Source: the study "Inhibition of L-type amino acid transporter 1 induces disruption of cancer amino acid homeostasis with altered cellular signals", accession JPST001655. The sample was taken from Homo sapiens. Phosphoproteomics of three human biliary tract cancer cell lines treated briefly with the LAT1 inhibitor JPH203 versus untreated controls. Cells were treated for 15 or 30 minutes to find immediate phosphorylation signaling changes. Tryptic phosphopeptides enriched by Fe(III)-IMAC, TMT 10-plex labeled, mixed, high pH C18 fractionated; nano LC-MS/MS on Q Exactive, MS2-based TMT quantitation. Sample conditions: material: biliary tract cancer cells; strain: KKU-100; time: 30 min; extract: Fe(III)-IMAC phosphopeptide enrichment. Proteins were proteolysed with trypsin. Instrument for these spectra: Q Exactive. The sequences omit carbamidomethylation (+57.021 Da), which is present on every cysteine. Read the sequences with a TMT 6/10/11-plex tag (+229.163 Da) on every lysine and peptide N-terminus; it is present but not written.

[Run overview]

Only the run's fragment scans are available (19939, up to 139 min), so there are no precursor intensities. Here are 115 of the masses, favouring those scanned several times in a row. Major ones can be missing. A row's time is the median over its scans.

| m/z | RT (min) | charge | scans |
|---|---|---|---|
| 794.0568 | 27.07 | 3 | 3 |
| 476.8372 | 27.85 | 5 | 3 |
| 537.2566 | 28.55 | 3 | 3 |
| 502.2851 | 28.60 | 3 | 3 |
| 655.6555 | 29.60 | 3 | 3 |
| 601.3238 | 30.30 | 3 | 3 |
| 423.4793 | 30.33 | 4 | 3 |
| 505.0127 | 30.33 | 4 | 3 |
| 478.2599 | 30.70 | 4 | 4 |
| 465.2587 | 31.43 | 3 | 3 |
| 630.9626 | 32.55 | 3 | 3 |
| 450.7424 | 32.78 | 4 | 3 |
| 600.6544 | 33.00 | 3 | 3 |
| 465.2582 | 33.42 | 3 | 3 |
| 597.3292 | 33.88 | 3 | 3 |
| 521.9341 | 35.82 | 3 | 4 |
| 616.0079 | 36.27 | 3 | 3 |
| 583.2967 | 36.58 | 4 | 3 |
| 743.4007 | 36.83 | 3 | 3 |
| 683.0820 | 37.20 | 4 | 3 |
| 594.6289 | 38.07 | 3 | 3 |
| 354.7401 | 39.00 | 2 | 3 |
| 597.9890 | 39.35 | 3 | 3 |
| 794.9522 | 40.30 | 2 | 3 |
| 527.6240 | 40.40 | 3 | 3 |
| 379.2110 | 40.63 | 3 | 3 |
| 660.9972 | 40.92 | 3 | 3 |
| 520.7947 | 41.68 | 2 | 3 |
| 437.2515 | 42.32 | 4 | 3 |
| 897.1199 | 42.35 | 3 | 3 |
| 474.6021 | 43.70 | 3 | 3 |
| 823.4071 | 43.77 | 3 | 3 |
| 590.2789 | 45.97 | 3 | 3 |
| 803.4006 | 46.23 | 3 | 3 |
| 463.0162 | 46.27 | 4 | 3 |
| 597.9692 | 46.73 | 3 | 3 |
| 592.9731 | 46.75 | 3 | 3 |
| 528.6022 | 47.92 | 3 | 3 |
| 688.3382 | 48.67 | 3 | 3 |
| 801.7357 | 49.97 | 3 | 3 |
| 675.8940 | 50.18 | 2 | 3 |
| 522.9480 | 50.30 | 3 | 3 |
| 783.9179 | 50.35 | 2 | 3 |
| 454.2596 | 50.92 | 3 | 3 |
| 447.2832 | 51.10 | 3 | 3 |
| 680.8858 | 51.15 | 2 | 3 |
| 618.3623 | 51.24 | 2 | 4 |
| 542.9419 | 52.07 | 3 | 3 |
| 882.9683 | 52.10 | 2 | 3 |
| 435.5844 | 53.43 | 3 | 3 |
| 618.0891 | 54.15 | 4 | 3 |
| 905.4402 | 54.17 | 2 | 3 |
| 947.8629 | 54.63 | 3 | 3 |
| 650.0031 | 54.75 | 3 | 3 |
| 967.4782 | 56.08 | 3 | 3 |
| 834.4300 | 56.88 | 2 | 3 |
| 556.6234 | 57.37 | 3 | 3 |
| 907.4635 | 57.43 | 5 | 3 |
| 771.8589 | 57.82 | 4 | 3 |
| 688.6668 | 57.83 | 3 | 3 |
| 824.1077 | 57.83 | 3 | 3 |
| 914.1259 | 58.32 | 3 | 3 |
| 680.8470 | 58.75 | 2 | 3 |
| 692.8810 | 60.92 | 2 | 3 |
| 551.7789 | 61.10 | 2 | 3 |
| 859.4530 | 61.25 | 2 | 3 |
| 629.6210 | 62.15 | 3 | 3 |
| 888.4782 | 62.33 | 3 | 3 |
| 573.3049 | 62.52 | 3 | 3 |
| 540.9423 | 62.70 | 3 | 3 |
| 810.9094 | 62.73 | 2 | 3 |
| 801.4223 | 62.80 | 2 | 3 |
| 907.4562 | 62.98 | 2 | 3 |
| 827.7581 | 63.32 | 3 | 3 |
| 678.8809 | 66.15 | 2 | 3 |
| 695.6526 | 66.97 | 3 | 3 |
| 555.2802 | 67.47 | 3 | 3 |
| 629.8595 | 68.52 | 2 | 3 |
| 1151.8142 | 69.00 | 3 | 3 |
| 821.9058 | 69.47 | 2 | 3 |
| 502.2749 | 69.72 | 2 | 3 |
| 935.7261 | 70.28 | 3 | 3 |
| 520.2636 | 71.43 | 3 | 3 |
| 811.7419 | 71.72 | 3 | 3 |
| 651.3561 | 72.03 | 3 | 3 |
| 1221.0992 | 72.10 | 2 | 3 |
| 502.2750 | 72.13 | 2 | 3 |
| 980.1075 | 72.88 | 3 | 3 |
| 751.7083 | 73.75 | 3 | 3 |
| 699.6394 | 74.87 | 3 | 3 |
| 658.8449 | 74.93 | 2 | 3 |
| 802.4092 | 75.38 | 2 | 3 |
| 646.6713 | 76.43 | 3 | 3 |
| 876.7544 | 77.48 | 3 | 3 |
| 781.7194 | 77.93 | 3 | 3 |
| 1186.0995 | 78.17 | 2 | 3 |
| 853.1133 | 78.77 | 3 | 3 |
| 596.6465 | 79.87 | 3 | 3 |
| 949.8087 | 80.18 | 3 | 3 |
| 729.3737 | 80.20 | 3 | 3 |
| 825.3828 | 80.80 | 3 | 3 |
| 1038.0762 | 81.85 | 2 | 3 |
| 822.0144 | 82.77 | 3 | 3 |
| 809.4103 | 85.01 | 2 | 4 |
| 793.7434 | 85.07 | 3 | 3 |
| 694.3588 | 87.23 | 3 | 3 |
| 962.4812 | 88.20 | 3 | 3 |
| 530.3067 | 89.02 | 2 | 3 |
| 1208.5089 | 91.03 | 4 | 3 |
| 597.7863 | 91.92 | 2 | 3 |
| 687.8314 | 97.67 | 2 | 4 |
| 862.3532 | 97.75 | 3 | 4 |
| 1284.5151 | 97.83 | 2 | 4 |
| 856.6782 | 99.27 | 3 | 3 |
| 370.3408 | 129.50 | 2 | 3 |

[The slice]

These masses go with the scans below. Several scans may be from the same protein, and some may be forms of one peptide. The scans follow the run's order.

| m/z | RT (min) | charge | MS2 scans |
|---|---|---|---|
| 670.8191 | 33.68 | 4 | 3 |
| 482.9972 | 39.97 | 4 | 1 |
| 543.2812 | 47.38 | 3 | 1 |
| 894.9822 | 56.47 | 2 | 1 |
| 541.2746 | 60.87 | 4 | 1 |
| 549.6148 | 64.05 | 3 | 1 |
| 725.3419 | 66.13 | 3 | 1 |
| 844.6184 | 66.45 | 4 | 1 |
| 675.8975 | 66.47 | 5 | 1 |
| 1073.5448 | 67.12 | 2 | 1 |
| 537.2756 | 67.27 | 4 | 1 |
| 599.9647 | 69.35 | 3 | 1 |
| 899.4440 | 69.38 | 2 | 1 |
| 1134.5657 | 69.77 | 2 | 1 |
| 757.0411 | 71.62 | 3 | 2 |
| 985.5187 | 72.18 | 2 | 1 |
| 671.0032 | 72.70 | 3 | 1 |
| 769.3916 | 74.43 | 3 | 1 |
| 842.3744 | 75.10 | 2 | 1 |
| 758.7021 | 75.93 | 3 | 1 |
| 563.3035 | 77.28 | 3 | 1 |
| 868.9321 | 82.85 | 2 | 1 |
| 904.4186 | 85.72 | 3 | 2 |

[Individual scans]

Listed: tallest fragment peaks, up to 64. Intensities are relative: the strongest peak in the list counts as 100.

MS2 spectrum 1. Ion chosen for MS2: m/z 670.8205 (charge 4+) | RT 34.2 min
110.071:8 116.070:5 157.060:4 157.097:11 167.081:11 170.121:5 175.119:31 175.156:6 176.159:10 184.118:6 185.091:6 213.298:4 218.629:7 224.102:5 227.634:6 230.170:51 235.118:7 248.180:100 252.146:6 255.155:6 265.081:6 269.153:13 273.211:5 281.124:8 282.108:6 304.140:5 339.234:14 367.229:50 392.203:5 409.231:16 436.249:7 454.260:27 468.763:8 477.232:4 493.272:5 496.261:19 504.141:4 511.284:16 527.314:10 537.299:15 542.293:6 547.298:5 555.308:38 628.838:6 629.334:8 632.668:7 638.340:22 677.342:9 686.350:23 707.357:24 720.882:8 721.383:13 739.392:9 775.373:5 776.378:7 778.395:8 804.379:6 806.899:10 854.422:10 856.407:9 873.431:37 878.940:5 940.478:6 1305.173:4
What each peak is: -
Suggested sequence: unidentified

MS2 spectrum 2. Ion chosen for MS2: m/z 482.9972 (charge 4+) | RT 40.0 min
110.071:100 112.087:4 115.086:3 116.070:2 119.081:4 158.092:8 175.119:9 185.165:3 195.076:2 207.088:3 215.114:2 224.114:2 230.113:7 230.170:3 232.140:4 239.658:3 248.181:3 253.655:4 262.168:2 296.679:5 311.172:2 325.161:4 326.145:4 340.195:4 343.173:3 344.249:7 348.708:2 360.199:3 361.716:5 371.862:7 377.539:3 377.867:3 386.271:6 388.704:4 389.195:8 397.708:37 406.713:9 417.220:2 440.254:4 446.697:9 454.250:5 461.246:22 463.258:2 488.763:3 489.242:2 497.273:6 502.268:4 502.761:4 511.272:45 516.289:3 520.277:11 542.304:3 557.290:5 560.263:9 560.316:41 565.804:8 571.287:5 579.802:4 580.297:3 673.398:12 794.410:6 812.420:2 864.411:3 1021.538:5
What each peak is: y1 at 175.12 | y2 at 232.14 | y3 at 360.20 | y4 at 461.25 | y5 at 560.32 | y6 at 673.40 | b1 at 386.27 | b2++ at 262.17 | b5++ at 446.70 | b7++ at 560.26 | y1-NH3 at 158.09 | y2-NH3 at 215.11 | y3-NH3 at 343.17 | y5-H2O at 542.30 | b2-NH3++ at 253.66 | b3-H3PO4++ at 296.68 | b4-H3PO4++ at 340.20 | b5-H3PO4 at 794.41 | b5-H3PO4++ at 397.71 | b6-H3PO4++ at 454.25 | b7-H3PO4 at 1021.54 | b7-H3PO4++ at 511.27 | b8-H3PO4++ at 579.80 | int(TQ) at 230.11 | imm H at 110.07 | imm R-NH3 at 112.09 | cleaved tag at 230.17
Suggested sequence: RHS(+79.97)SDINHLVTQGR [90%] / RHSS(+79.97)DINHLVTQGR [10%]

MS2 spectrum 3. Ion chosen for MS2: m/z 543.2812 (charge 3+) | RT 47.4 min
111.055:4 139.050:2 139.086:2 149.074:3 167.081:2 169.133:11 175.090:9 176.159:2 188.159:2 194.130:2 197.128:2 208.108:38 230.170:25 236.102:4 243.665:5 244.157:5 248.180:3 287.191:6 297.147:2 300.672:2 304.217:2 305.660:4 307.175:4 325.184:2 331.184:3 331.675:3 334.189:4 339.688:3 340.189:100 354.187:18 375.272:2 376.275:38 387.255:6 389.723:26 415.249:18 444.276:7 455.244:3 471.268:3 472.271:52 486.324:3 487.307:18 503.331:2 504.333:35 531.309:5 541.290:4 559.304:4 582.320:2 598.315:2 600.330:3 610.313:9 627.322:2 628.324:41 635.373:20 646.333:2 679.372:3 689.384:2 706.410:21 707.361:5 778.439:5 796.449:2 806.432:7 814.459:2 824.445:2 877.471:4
What each peak is: y1 at 376.28 | y2 at 504.33 | y3 at 635.37 | y4 at 706.41 | b1 at 287.19 | b2 at 415.25 | b3 at 472.27 | b4 at 559.30 | y2-H2O at 486.32 | y2-NH3 at 487.31 | y2-NH3++ at 244.16 | y4-NH3 at 689.38 | b3-NH3 at 455.24 | b4-H2O at 541.29 | b5-H3PO4 at 628.32 | b7-H3PO4 at 824.45 | a2 at 387.26 | a3 at 444.28 | a4 at 531.31 | int(PV-CO) at 169.13 | int(PV) at 197.13 | cleaved tag at 230.17
Suggested sequence: GQGSS(+79.97)PVAMQK [99%]

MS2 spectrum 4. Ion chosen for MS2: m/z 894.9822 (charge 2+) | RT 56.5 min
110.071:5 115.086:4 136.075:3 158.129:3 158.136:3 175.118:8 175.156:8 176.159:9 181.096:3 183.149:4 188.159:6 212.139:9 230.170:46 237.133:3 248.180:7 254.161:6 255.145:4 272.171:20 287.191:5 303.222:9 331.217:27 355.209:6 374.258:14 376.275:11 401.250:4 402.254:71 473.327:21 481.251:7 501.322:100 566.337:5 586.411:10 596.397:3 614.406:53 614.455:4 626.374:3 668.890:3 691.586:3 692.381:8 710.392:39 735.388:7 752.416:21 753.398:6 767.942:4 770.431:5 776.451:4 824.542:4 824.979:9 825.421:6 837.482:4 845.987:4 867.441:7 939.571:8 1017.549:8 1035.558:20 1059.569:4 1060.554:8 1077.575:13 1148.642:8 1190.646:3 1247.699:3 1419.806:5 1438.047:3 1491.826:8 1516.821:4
What each peak is: y1 at 175.12 | y2 at 272.17 | y5 at 626.37 | b1 at 331.22 | b2 at 402.25 | b3 at 501.32 | b4 at 614.41 | b6 at 824.54 | b7 at 939.57 | y2-H2O at 254.16 | y2-NH3 at 255.15 | y3-H2O at 355.21 | y7-H3PO4 at 752.42 | y8-H3PO4 at 867.44 | y10-H3PO4 at 1077.58 | b4-H2O at 596.40 | b12-H3PO4 at 1419.81 | a1 at 303.22 | a2 at 374.26 | a3 at 473.33 | a4 at 586.41 | parent-H3PO4++ at 845.99 | cleaved tag at 230.17
Suggested sequence: TAVIPIN(+0.98)GS(+79.97)PRTPR [85%]

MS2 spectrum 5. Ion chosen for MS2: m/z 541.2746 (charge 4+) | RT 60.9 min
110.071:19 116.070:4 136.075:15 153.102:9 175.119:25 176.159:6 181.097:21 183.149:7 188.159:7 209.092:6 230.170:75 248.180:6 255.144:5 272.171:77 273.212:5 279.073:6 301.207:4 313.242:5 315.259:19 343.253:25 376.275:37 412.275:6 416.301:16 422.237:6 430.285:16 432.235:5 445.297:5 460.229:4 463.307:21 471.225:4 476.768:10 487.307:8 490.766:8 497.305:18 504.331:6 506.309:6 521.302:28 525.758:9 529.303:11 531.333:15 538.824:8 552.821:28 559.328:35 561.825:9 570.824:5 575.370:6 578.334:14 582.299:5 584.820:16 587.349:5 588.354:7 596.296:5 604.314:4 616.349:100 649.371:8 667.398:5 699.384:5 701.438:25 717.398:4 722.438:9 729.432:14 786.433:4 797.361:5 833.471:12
What each peak is: y1 at 175.12 | y2 at 272.17 | b1 at 343.25 | b2 at 430.29 | b3 at 559.33 | b4 at 616.35 | b5 at 729.43 | y2-NH3 at 255.14 | y7-H3PO4++ at 529.30 | b2-H2O at 412.28 | a1 at 315.26 | a3 at 531.33 | a4 at 588.35 | a5 at 701.44 | cleaved tag at 230.17
Suggested sequence: ISEGLPT(+79.97)PTKM(+15.99)T(+79.97)PR [85%] / ISEGLPT(+79.97)PT(+79.97)KM(+15.99)TPR [10%]

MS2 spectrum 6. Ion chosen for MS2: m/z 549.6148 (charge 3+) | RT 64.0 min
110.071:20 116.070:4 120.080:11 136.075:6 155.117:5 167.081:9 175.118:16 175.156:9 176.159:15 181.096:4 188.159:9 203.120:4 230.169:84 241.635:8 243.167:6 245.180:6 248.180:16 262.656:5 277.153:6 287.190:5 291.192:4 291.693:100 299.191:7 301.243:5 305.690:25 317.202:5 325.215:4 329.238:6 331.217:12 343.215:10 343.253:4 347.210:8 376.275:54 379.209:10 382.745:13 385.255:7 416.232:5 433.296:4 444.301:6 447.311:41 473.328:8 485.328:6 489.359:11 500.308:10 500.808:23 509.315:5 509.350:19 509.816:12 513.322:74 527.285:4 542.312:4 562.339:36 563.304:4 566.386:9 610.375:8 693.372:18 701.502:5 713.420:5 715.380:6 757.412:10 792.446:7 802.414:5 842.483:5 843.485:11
What each peak is: y1 at 376.28 | y2 at 447.31 | y3 at 562.34 | y4 at 693.37 | y5 at 792.45 | b1 at 331.22 | b2 at 444.30 | b3-H3PO4 at 513.32 | b4-H3PO4 at 610.38 | b5-H3PO4 at 757.41 | cleaved tag at 230.17
Suggested sequence: TIS(+79.97)PM(+15.99)VMDAK [99%]

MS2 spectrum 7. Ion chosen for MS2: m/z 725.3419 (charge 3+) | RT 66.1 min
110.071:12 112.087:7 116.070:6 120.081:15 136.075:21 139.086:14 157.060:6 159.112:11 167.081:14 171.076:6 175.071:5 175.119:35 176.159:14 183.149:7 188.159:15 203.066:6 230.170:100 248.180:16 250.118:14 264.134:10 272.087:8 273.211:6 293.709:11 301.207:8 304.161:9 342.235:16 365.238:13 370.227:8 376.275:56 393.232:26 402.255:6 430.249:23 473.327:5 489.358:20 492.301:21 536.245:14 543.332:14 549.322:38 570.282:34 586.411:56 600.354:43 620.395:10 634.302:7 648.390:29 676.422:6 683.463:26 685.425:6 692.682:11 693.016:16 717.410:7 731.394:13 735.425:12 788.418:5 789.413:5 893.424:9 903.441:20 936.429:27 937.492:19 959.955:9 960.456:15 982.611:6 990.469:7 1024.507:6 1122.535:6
What each peak is: y1 at 175.12 | y2 at 304.16 | b1 at 393.23 | b2 at 492.30 | b3 at 549.32 | b4 at 648.39 | b5 at 735.43 | b8 at 1024.51 | y4-H3PO4 at 536.25 | y10-H3PO4++ at 570.28 | b5-H2O at 717.41 | a1 at 365.24 | a4 at 620.40 | parent-H3PO4+++ at 692.68 | imm R-NH3 at 112.09 | imm F at 120.08 | imm Y at 136.08 | cleaved tag at 230.17 | parent-H3PO4+++ iso1 at 693.02
Suggested sequence: YVGVSSDSVGGFRYS(+79.97)ER [98%]

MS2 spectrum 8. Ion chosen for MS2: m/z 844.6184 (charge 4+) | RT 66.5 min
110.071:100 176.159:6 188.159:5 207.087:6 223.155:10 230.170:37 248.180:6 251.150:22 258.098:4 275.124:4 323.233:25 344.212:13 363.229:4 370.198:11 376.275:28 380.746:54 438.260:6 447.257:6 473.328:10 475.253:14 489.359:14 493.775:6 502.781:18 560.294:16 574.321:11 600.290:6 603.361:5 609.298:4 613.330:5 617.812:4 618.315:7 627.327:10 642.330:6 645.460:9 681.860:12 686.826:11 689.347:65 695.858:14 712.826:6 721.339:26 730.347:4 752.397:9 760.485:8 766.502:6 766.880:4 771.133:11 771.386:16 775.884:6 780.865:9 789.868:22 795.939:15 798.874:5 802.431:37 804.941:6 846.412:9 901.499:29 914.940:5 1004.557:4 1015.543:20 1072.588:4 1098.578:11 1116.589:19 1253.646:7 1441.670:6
What each peak is: y1 at 376.28 | y2 at 489.36 | y3 at 645.46 | y3++ at 323.23 | y4 at 760.49 | y4++ at 380.75 | y5++ at 438.26 | y6 at 1004.56 | y6++ at 502.78 | y7++ at 560.29 | y8++ at 617.81 | b1 at 344.21 | b2 at 475.25 | b3 at 574.32 | b4 at 689.35 | b5 at 802.43 | b6 at 901.50 | b7 at 1015.54 | b8 at 1116.59 | b9 at 1253.65 | b9++ at 627.33 | b10++ at 695.86 | b11++ at 752.40 | y6-H2O++ at 493.78 | y8-NH3++ at 609.30 | b8-H2O at 1098.58 | a2 at 447.26 | int(HL-CO) at 223.16 | int(HL) at 251.15 | int(HH) at 275.12 | imm H at 110.07 | cleaved tag at 230.17 | y8++ iso1 at 618.32
Suggested sequence: NMVDLVNTHHLHS(+79.97)S(+79.97)S(+79.97)DDEDDRLK [95%]

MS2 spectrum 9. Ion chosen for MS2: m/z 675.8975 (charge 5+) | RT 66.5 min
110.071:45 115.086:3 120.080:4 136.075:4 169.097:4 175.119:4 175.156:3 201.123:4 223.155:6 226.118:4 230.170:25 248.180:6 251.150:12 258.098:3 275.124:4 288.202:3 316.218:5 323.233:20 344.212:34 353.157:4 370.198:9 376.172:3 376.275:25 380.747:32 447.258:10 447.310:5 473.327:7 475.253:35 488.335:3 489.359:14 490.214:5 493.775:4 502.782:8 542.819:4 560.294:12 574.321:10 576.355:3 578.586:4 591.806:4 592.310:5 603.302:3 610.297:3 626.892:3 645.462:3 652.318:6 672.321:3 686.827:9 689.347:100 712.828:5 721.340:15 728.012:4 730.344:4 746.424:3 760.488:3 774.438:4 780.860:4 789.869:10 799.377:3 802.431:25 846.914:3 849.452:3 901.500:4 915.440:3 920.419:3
Same neutral mass as scan 8, in a different charge state and at about the same time. Shared peaks include that scan's y1, y2, y3, y3++, y4, y4++, y6++ and y7++.
What each peak is: y1 at 376.28 | y2 at 489.36 | y3 at 645.46 | y3++ at 323.23 | y4 at 760.49 | y4++ at 380.75 | y6++ at 502.78 | y7++ at 560.29 | b1 at 344.21 | b2 at 475.25 | b3 at 574.32 | b4 at 689.35 | b5 at 802.43 | b6 at 901.50 | y6-H2O++ at 493.78 | y9-H3PO4++ at 652.32 | b4-NH3 at 672.32 | a1 at 316.22 | a2 at 447.26 | a5 at 774.44 | int(HL-CO) at 223.16 | int(HL) at 251.15 | int(HH) at 275.12 | int(NTH) at 353.16 | int(THH) at 376.17 | int(NTHH) at 490.21 | imm H at 110.07 | cleaved tag at 230.17
Suggested sequence: NMVDLVNTHHLHS(+79.97)S(+79.97)S(+79.97)DDEDDRLK [50%] / NMVDLVNT(+79.97)HHLHSS(+79.97)S(+79.97)DDEDDRLK [25%] / NMVDLVNT(+79.97)HHLHS(+79.97)SS(+79.97)DDEDDRLK [15%] / NMVDLVNT(+79.97)HHLHS(+79.97)S(+79.97)SDDEDDRLK [5%]

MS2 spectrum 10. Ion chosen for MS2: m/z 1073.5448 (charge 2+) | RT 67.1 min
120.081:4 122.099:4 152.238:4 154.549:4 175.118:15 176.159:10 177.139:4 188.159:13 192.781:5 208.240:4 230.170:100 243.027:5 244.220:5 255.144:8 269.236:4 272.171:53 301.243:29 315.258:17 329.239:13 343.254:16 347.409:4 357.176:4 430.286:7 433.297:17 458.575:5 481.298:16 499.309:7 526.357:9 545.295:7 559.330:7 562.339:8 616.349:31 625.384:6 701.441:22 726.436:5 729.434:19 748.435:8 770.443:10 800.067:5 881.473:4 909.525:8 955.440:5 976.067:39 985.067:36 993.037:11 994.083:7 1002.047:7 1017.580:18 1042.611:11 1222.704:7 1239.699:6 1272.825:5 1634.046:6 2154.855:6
Compared with scan 5, the neutral mass is about 15.99 Da lighter. Recurring here: that scan's b1, b2, b3, b4, b5, y1 and y2.
What each peak is: y1 at 175.12 | y2 at 272.17 | b1 at 343.25 | b2 at 430.29 | b3 at 559.33 | b4 at 616.35 | b5 at 729.43 | y2-NH3 at 255.14 | b7-H3PO4 at 909.53 | a1 at 315.26 | a5 at 701.44 | cleaved tag at 230.17
Suggested sequence: ISEGLPT(+79.97)PTKMT(+79.97)PR [75%] / ISEGLPTPT(+79.97)KMT(+79.97)PR [15%] / ISEGLPT(+79.97)PT(+79.97)KMTPR [10%]

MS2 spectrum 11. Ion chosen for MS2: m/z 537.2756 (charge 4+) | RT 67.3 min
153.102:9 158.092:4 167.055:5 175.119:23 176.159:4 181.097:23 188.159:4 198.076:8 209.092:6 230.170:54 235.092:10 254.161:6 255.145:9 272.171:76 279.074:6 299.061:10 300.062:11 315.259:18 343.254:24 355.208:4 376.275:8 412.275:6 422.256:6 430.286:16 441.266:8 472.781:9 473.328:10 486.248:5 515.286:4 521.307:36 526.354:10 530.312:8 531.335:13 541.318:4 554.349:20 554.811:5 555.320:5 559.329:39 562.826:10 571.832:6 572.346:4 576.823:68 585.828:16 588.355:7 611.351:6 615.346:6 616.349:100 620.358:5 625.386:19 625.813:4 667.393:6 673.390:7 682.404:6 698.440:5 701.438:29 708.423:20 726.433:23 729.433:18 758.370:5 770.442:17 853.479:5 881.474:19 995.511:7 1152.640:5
Against scan 5, the neutral mass is about 16.00 Da lighter. Recurring here: that scan's b1, b2, b3, b4, b5, y1 and y2.
What each peak is: y1 at 175.12 | y2 at 272.17 | b1 at 343.25 | b2 at 430.29 | b3 at 559.33 | b4 at 616.35 | b5 at 729.43 | y1-NH3 at 158.09 | y2-H2O at 254.16 | y2-NH3 at 255.15 | y3-H3PO4 at 355.21 | y4-H3PO4 at 486.25 | y5-H3PO4++ at 422.26 | y6-H3PO4++ at 472.78 | y7-H3PO4++ at 521.31 | b2-H2O at 412.28 | b3-H2O at 541.32 | a1 at 315.26 | a3 at 531.34 | a4 at 588.36 | a5 at 701.44 | int(PT(+79.97)) at 279.07 | cleaved tag at 230.17
Suggested sequence: ISEGLPT(+79.97)PTKMT(+79.97)PR [98%]

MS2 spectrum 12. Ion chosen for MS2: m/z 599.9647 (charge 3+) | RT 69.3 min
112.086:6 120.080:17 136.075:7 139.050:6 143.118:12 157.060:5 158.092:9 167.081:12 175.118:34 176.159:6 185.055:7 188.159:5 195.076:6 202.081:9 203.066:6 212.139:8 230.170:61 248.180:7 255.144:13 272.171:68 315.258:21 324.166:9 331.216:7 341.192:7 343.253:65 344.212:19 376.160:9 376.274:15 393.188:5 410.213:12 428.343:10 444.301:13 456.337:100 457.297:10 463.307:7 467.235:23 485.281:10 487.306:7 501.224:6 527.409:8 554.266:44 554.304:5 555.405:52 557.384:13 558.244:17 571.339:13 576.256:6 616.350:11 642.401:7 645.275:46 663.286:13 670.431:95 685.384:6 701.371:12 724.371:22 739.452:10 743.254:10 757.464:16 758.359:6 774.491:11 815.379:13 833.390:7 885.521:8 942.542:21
What each peak is: y1 at 175.12 | y2 at 272.17 | y6 at 743.25 | b1 at 343.25 | b2 at 456.34 | b3 at 555.41 | b4 at 670.43 | b5 at 757.46 | b6 at 885.52 | b7 at 942.54 | y1-NH3 at 158.09 | y2-NH3 at 255.14 | y3-H3PO4 at 341.19 | y4-H3PO4 at 501.22 | y5-H3PO4 at 558.24 | y6-H3PO4 at 645.28 | y7-H3PO4 at 758.36 | y8-H3PO4 at 815.38 | b5-H2O at 739.45 | a1 at 315.26 | a2 at 428.34 | a3 at 527.41 | int(DS-H2O) at 185.06 | int(DS) at 203.07 | imm R-NH3 at 112.09 | cleaved tag at 230.17
Suggested sequence: LLVDSQGLSGCS(+79.97)PR [99%]

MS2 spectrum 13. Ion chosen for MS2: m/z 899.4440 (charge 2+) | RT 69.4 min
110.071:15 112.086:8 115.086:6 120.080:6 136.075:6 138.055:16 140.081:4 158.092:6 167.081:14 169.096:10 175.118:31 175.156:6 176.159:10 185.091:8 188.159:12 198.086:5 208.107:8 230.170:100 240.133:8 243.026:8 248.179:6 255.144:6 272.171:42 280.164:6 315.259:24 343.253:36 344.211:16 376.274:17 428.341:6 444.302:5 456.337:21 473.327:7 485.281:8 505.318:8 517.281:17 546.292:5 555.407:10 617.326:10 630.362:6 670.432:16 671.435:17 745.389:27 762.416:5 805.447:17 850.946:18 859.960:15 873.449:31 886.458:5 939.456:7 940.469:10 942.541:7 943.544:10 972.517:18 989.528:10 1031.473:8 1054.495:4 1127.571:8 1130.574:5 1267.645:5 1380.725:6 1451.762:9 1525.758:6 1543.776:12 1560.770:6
The same neutral mass as scan 12, in a different charge state and at about the same time. The peaks in common include that scan's b1, b2, b3, b4, b7, y1 and y2.
What each peak is: y1 at 175.12 | y2 at 272.17 | b1 at 343.25 | b2 at 456.34 | b3 at 555.41 | b4 at 670.43 | b7 at 942.54 | y1-NH3 at 158.09 | y2-NH3 at 255.14 | a1 at 315.26 | a2 at 428.34 | imm R-NH3 at 112.09 | cleaved tag at 230.17
Suggested sequence: LLVDSQGLSGCS(+79.97)PR [90%] / LLVDSQGLS(+79.97)GCSPR [5%]

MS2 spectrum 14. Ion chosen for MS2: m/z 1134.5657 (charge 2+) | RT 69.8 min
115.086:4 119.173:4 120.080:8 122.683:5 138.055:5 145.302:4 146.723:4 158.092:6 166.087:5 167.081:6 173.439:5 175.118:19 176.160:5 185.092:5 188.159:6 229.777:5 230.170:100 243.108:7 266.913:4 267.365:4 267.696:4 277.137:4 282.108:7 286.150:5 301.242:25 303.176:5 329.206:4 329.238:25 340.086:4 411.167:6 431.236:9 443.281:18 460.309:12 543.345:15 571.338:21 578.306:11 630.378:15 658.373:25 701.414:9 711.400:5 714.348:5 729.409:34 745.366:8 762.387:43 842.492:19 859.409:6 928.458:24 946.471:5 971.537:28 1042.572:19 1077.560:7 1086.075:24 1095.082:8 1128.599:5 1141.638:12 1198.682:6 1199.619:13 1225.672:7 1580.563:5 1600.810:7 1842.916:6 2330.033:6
What each peak is: y1 at 175.12 | y2 at 303.18 | y3 at 431.24 | y4 at 578.31 | y6 at 762.39 | b1 at 329.24 | b2 at 443.28 | b3 at 571.34 | b4 at 658.37 | b5 at 729.41 | b6 at 842.49 | b7 at 971.54 | b8 at 1042.57 | b9 at 1141.64 | y1-NH3 at 158.09 | y2-NH3 at 286.15 | y6-NH3 at 745.37 | y8-H3PO4 at 928.46 | y11-H3PO4 at 1199.62 | b5-H2O at 711.40 | b10-NH3 at 1225.67 | a1 at 301.24 | a3 at 543.35 | a4 at 630.38 | a5 at 701.41 | int(PS-H2O) at 167.08 | int(PS) at 185.09 | int(NQ) at 243.11 | imm F at 120.08 | cleaved tag at 230.17
Suggested sequence: VNQSALEAVTPS(+79.97)PSFQQR [50%] / VNQSALEAVT(+79.97)PSPSFQQR [50%]

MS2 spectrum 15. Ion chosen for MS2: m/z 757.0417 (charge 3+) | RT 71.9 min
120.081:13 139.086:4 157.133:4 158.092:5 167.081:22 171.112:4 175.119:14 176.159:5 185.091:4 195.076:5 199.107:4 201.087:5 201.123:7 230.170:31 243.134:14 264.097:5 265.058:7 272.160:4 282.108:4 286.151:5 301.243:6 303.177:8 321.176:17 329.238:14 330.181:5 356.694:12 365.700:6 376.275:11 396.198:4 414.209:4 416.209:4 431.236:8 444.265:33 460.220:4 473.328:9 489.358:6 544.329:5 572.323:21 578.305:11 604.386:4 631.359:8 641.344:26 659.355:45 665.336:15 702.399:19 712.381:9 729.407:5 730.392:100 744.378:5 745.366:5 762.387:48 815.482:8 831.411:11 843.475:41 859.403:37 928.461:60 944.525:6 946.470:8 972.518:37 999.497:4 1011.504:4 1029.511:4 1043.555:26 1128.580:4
What each peak is: y1 at 175.12 | y2 at 303.18 | y3 at 431.24 | y4 at 578.31 | y5 at 665.34 | y6 at 762.39 | y8 at 946.47 | b1 at 329.24 | b2 at 444.27 | b3 at 572.32 | y1-NH3 at 158.09 | y2-NH3 at 286.15 | y3-NH3 at 414.21 | y6-H2O at 744.38 | y6-NH3 at 745.37 | y7-H2O at 831.41 | y7-H2O++ at 416.21 | y8-H2O at 928.46 | y9-H2O at 1029.51 | y10-H2O at 1128.58 | b4-H3PO4 at 641.34 | b5-H3PO4 at 712.38 | a1 at 301.24 | a3 at 544.33 | int(PS-H2O) at 167.08 | int(AV) at 171.11 | int(PS) at 185.09 | int(TP) at 199.11 | int(EA) at 201.09 | int(VT) at 201.12 | int(LE) at 243.13 | int(AVT) at 272.16 | int(PSFQ) at 460.22 | imm F at 120.08 | cleaved tag at 230.17
Suggested sequence: VN(+0.98)QS(+79.97)ALEAVTPSPSFQQR [90%]

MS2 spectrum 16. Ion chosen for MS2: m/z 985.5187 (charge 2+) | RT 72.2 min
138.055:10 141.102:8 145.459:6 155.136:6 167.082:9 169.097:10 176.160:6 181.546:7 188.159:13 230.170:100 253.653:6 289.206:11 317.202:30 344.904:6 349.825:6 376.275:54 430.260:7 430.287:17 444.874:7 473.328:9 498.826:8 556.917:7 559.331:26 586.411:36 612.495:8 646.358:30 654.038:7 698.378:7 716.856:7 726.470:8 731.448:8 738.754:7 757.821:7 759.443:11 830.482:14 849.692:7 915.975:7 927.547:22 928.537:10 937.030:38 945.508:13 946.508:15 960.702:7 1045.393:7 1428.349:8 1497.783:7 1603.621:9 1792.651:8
What each peak is: y1 at 376.28 | y3 at 586.41 | b1 at 317.20 | b2 at 430.29 | b3 at 559.33 | b4 at 646.36 | b5 at 759.44 | b6 at 830.48 | b7 at 945.51 | y5-H3PO4 at 726.47 | y8-H3PO4 at 927.55 | a1 at 289.21 | a5 at 731.45 | cleaved tag at 230.17 | b7 iso1 at 946.51
Suggested sequence: SLESLADGGSAS(+79.97)PIK [90%] / SLESLADGGS(+79.97)ASPIK [5%]

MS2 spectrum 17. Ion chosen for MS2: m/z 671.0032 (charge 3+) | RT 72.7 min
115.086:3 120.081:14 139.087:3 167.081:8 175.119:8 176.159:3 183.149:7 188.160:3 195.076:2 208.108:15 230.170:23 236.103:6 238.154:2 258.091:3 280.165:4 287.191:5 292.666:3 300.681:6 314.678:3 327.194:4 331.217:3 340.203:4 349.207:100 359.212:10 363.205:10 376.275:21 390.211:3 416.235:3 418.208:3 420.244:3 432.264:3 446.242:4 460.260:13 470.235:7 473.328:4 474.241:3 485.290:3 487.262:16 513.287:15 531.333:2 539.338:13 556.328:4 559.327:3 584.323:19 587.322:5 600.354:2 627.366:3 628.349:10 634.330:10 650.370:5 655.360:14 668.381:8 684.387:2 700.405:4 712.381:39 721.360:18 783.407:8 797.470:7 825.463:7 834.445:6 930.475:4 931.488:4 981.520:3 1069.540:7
What each peak is: y1 at 175.12 | y3 at 390.21 | y4 at 487.26 | y5 at 634.33 | y6 at 721.36 | y7 at 834.45 | b1 at 287.19 | b3 at 513.29 | b4 at 584.32 | b5 at 655.36 | b6 at 712.38 | b7 at 825.46 | y4-NH3 at 470.24 | b9-H3PO4 at 981.52 | a3 at 485.29 | a4 at 556.33 | a5 at 627.37 | a6 at 684.39 | a7 at 797.47 | imm F at 120.08 | cleaved tag at 230.17
Suggested sequence: GPEAAGLSS(+79.97)PLSFPSQR at M+1 [75%] / GPEAAGLS(+79.97)SPLSFPSQR at M+1 [20%]

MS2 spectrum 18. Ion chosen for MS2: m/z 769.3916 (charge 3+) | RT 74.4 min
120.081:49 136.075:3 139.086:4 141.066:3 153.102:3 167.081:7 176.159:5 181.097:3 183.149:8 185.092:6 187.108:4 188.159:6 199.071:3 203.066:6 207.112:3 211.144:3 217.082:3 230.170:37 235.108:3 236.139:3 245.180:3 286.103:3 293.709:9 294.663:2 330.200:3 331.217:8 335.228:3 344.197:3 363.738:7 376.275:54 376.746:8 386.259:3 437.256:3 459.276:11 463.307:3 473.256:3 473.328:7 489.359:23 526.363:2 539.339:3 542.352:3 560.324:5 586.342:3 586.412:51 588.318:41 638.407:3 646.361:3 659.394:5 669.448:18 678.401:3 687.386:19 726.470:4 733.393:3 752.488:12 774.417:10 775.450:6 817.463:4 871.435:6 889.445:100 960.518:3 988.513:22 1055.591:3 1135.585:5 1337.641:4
What each peak is: y1 at 376.28 | y2 at 489.36 | y2++ at 245.18 | y3 at 586.41 | y3++ at 293.71 | b1 at 331.22 | b2 at 459.28 | b3 at 588.32 | b4 at 687.39 | b5 at 774.42 | b6 at 889.45 | b7 at 988.51 | b8 at 1135.59 | b10 at 1337.64 | y4-H3PO4 at 669.45 | y4-H3PO4++ at 335.23 | b6-H2O at 871.44 | a3 at 560.32 | a4 at 659.39 | a7 at 960.52 | int(PI-CO) at 183.15 | int(VS) at 187.11 | int(DT-H2O) at 199.07 | int(SD) at 203.07 | int(FS-CO) at 207.11 | int(PI) at 211.14 | int(DT) at 217.08 | int(FS) at 235.11 | imm F at 120.08 | cleaved tag at 230.17
Suggested sequence: TQEVSDVFSDTTT(+79.97)PIK [98%]

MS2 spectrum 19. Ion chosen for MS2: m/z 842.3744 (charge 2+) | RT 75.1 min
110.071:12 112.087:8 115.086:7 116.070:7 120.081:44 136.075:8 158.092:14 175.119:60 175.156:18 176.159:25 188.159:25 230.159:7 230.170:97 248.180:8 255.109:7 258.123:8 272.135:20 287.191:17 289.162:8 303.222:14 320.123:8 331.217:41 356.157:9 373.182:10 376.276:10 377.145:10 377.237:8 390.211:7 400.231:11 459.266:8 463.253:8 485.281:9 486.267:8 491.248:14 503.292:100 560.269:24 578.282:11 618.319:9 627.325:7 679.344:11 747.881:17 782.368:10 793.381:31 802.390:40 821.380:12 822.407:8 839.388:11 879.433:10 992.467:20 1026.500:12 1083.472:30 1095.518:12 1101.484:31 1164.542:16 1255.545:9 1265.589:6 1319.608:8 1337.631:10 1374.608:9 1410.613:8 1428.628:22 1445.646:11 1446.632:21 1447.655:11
What each peak is: y1 at 175.12 | y2 at 289.16 | y3 at 390.21 | y4 at 503.29 | y5 at 618.32 | y7 at 822.41 | y8 at 879.43 | y9 at 1026.50 | b1 at 331.22 | b2 at 491.25 | y1-NH3 at 158.09 | y2-NH3 at 272.14 | y3-NH3 at 373.18 | y4-H2O at 485.28 | y4-NH3 at 486.27 | y10-H3PO4 at 1095.52 | y11-H3PO4 at 1255.55 | b3-H3PO4 at 560.27 | b6-H3PO4 at 821.38 | b8-H3PO4 at 1083.47 | a1 at 303.22 | a2 at 463.25 | parent-H3PO4++ at 793.38 | int(GFD) at 320.12 | int(GGFD) at 377.15 | imm R-NH3 at 112.09 | imm F at 120.08 | cleaved tag at 230.17
Suggested sequence: TCS(+79.97)FGGFDLTNR [99%]

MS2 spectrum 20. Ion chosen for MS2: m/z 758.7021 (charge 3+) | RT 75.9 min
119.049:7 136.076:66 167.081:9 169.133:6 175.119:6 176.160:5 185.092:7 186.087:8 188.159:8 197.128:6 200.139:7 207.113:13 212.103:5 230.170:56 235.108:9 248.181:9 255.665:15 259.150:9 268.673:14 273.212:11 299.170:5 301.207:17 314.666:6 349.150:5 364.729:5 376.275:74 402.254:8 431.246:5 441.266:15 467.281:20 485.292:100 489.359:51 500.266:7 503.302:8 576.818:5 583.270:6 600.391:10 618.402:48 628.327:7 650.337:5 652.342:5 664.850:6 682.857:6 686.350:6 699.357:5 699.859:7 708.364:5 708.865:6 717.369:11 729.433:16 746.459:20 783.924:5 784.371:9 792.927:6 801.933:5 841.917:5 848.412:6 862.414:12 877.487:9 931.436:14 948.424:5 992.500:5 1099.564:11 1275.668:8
What each peak is: y1 at 175.12 | y8 at 877.49 | y12 at 1275.67 | b3 at 431.25 | b4-H3PO4 at 500.27 | b5-H3PO4 at 628.33 | cleaved tag at 230.17
Suggested sequence: GSGS(+79.97)QSSVPSVDQFTGVGIR [65%] / GSGSQS(+79.97)SVPSVDQFTGVGIR [15%] / GSGSQSS(+79.97)VPSVDQFTGVGIR [5%]

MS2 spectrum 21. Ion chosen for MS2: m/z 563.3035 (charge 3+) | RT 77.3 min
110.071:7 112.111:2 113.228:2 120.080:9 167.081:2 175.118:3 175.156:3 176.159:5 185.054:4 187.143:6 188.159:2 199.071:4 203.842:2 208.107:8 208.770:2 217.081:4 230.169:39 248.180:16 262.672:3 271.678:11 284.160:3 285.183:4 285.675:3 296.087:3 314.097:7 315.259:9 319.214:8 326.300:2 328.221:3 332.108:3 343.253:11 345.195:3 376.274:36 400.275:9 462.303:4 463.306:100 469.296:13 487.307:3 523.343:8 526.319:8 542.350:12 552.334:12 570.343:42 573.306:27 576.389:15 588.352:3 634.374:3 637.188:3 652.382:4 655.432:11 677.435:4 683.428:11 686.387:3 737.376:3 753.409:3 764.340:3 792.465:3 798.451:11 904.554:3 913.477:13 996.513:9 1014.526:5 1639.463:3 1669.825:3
What each peak is: y1 at 376.27 | y2 at 463.31 | y3 at 576.39 | y4 at 677.44 | y5 at 792.47 | b1 at 343.25 | b2 at 400.28 | b3 at 487.31 | b3-H2O at 469.30 | b4-H3PO4 at 570.34 | b5-H3PO4 at 683.43 | b6-H3PO4 at 798.45 | b7-H3PO4 at 913.48 | b8-H3PO4 at 1014.53 | a1 at 315.26 | int(DT-H2O) at 199.07 | int(DT) at 217.08 | int(DDT-H2O) at 314.10 | int(DDT) at 332.11 | cleaved tag at 230.17
Suggested sequence: IGST(+79.97)IDDTISK [80%] / IGS(+79.97)TIDDTISK [15%]

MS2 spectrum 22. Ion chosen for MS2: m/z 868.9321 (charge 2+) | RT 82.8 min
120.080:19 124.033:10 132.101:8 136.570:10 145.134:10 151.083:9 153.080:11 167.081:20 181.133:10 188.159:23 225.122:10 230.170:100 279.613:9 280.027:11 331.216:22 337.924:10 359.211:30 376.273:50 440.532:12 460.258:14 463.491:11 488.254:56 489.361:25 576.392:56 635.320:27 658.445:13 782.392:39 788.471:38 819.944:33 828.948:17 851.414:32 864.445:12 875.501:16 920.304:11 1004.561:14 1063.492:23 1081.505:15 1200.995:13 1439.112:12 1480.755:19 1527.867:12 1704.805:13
What each peak is: y1 at 376.27 | y2 at 489.36 | y3 at 576.39 | y5 at 788.47 | b1 at 359.21 | b2 at 488.25 | b3 at 635.32 | b4 at 782.39 | y7-H3PO4 at 1004.56 | b5-H3PO4 at 851.41 | b7-H3PO4 at 1063.49 | a1 at 331.22 | a2 at 460.26 | parent-H3PO4++ at 819.94 | imm F at 120.08 | cleaved tag at 230.17
Suggested sequence: EEFFS(+79.97)PDSLK [99%]

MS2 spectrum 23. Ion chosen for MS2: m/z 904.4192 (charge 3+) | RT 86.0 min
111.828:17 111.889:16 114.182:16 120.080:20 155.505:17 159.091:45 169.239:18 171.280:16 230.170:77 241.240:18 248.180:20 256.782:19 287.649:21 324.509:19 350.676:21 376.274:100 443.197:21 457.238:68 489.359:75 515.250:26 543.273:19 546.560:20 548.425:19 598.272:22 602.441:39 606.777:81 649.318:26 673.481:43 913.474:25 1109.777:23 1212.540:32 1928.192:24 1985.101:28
What each peak is: -
Suggested sequence: no reliable match

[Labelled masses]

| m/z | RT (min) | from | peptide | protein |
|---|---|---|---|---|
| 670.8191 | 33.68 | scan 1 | unassigned | - |
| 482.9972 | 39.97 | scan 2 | RHS(+79.97)SDINHLVTQGR (site uncertain) | FNBP1L |
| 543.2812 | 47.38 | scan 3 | GQGSS(+79.97)PVAMQK | VCL |
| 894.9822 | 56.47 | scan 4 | TAVIPIN(+0.98)GS(+79.97)PRTPR | RB1 |
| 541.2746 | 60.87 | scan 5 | ISEGLPT(+79.97)PTKM(+15.99)T(+79.97)PR (site uncertain) | RB1 |
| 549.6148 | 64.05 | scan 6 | TIS(+79.97)PM(+15.99)VMDAK | VCL |
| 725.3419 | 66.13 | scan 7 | YVGVSSDSVGGFRYS(+79.97)ER | CLINT1 |
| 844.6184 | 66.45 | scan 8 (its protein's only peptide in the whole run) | NMVDLVNTHHLHS(+79.97)S(+79.97)S(+79.97)DDEDDRLK | PPP6R1 (rests on one peptide) |
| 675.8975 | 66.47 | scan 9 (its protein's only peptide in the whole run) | NMVDLVNTHHLHS(+79.97)S(+79.97)S(+79.97)DDEDDRLK (site uncertain) | PPP6R1 (rests on one peptide) |
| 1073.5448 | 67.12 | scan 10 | ISEGLPT(+79.97)PTKMT(+79.97)PR (site uncertain) | RB1 |
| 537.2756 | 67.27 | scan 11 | ISEGLPT(+79.97)PTKMT(+79.97)PR | RB1 |
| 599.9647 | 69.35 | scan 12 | LLVDSQGLSGCS(+79.97)PR | SASH1 |
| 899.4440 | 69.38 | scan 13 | LLVDSQGLSGCS(+79.97)PR (site uncertain) | SASH1 |
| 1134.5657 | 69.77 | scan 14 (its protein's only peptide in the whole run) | VNQSALEAVTPS(+79.97)PSFQQR (site uncertain) | APPL1 (rests on one peptide) |
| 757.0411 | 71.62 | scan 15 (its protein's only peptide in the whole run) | VN(+0.98)QS(+79.97)ALEAVTPSPSFQQR | APPL1 (rests on one peptide) |
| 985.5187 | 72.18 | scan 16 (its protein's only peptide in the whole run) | SLESLADGGSAS(+79.97)PIK (site uncertain) | FANCE (rests on one peptide) |
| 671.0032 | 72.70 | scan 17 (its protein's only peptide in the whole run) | GPEAAGLSS(+79.97)PLSFPSQR at M+1 (site uncertain) | DOT1L (rests on one peptide) |
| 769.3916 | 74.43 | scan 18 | TQEVSDVFSDTTT(+79.97)PIK | VCL |
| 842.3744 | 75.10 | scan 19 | TCS(+79.97)FGGFDLTNR | SASH1 |
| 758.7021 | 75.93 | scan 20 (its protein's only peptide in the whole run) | GSGS(+79.97)QSSVPSVDQFTGVGIR (site uncertain) | SMC3 (rests on one peptide) |
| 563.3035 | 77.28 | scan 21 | IGST(+79.97)IDDTISK (site uncertain) | CLINT1 |
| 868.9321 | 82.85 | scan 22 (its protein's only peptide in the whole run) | EEFFS(+79.97)PDSLK | ZBTB5 (rests on one peptide) |
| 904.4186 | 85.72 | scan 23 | unassigned | - |

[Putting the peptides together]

- Scans 3, 6 and 18: 3 peptides of Vinculin (VCL, P18206). These scans cover residues 342-352, 592-607 and 793-802 of its 1134 residues.
- Scans 4, 5, 10 and 11: 2 peptides of Retinoblastoma-associated protein (RB1, P06400). These scans cover residues 241-254 and 815-828 of its 928 residues.
- Scans 7 and 21: 2 peptides of Clathrin interactor 1 (CLINT1, Q14677). These scans cover residues 159-175 and 208-218 of its 625 residues.
- Scans 12, 13 and 19: 2 peptides of SAM and SH3 domain-containing protein 1 (SASH1, O94885). These scans cover residues 405-416 and 710-723 of its 1247 residues.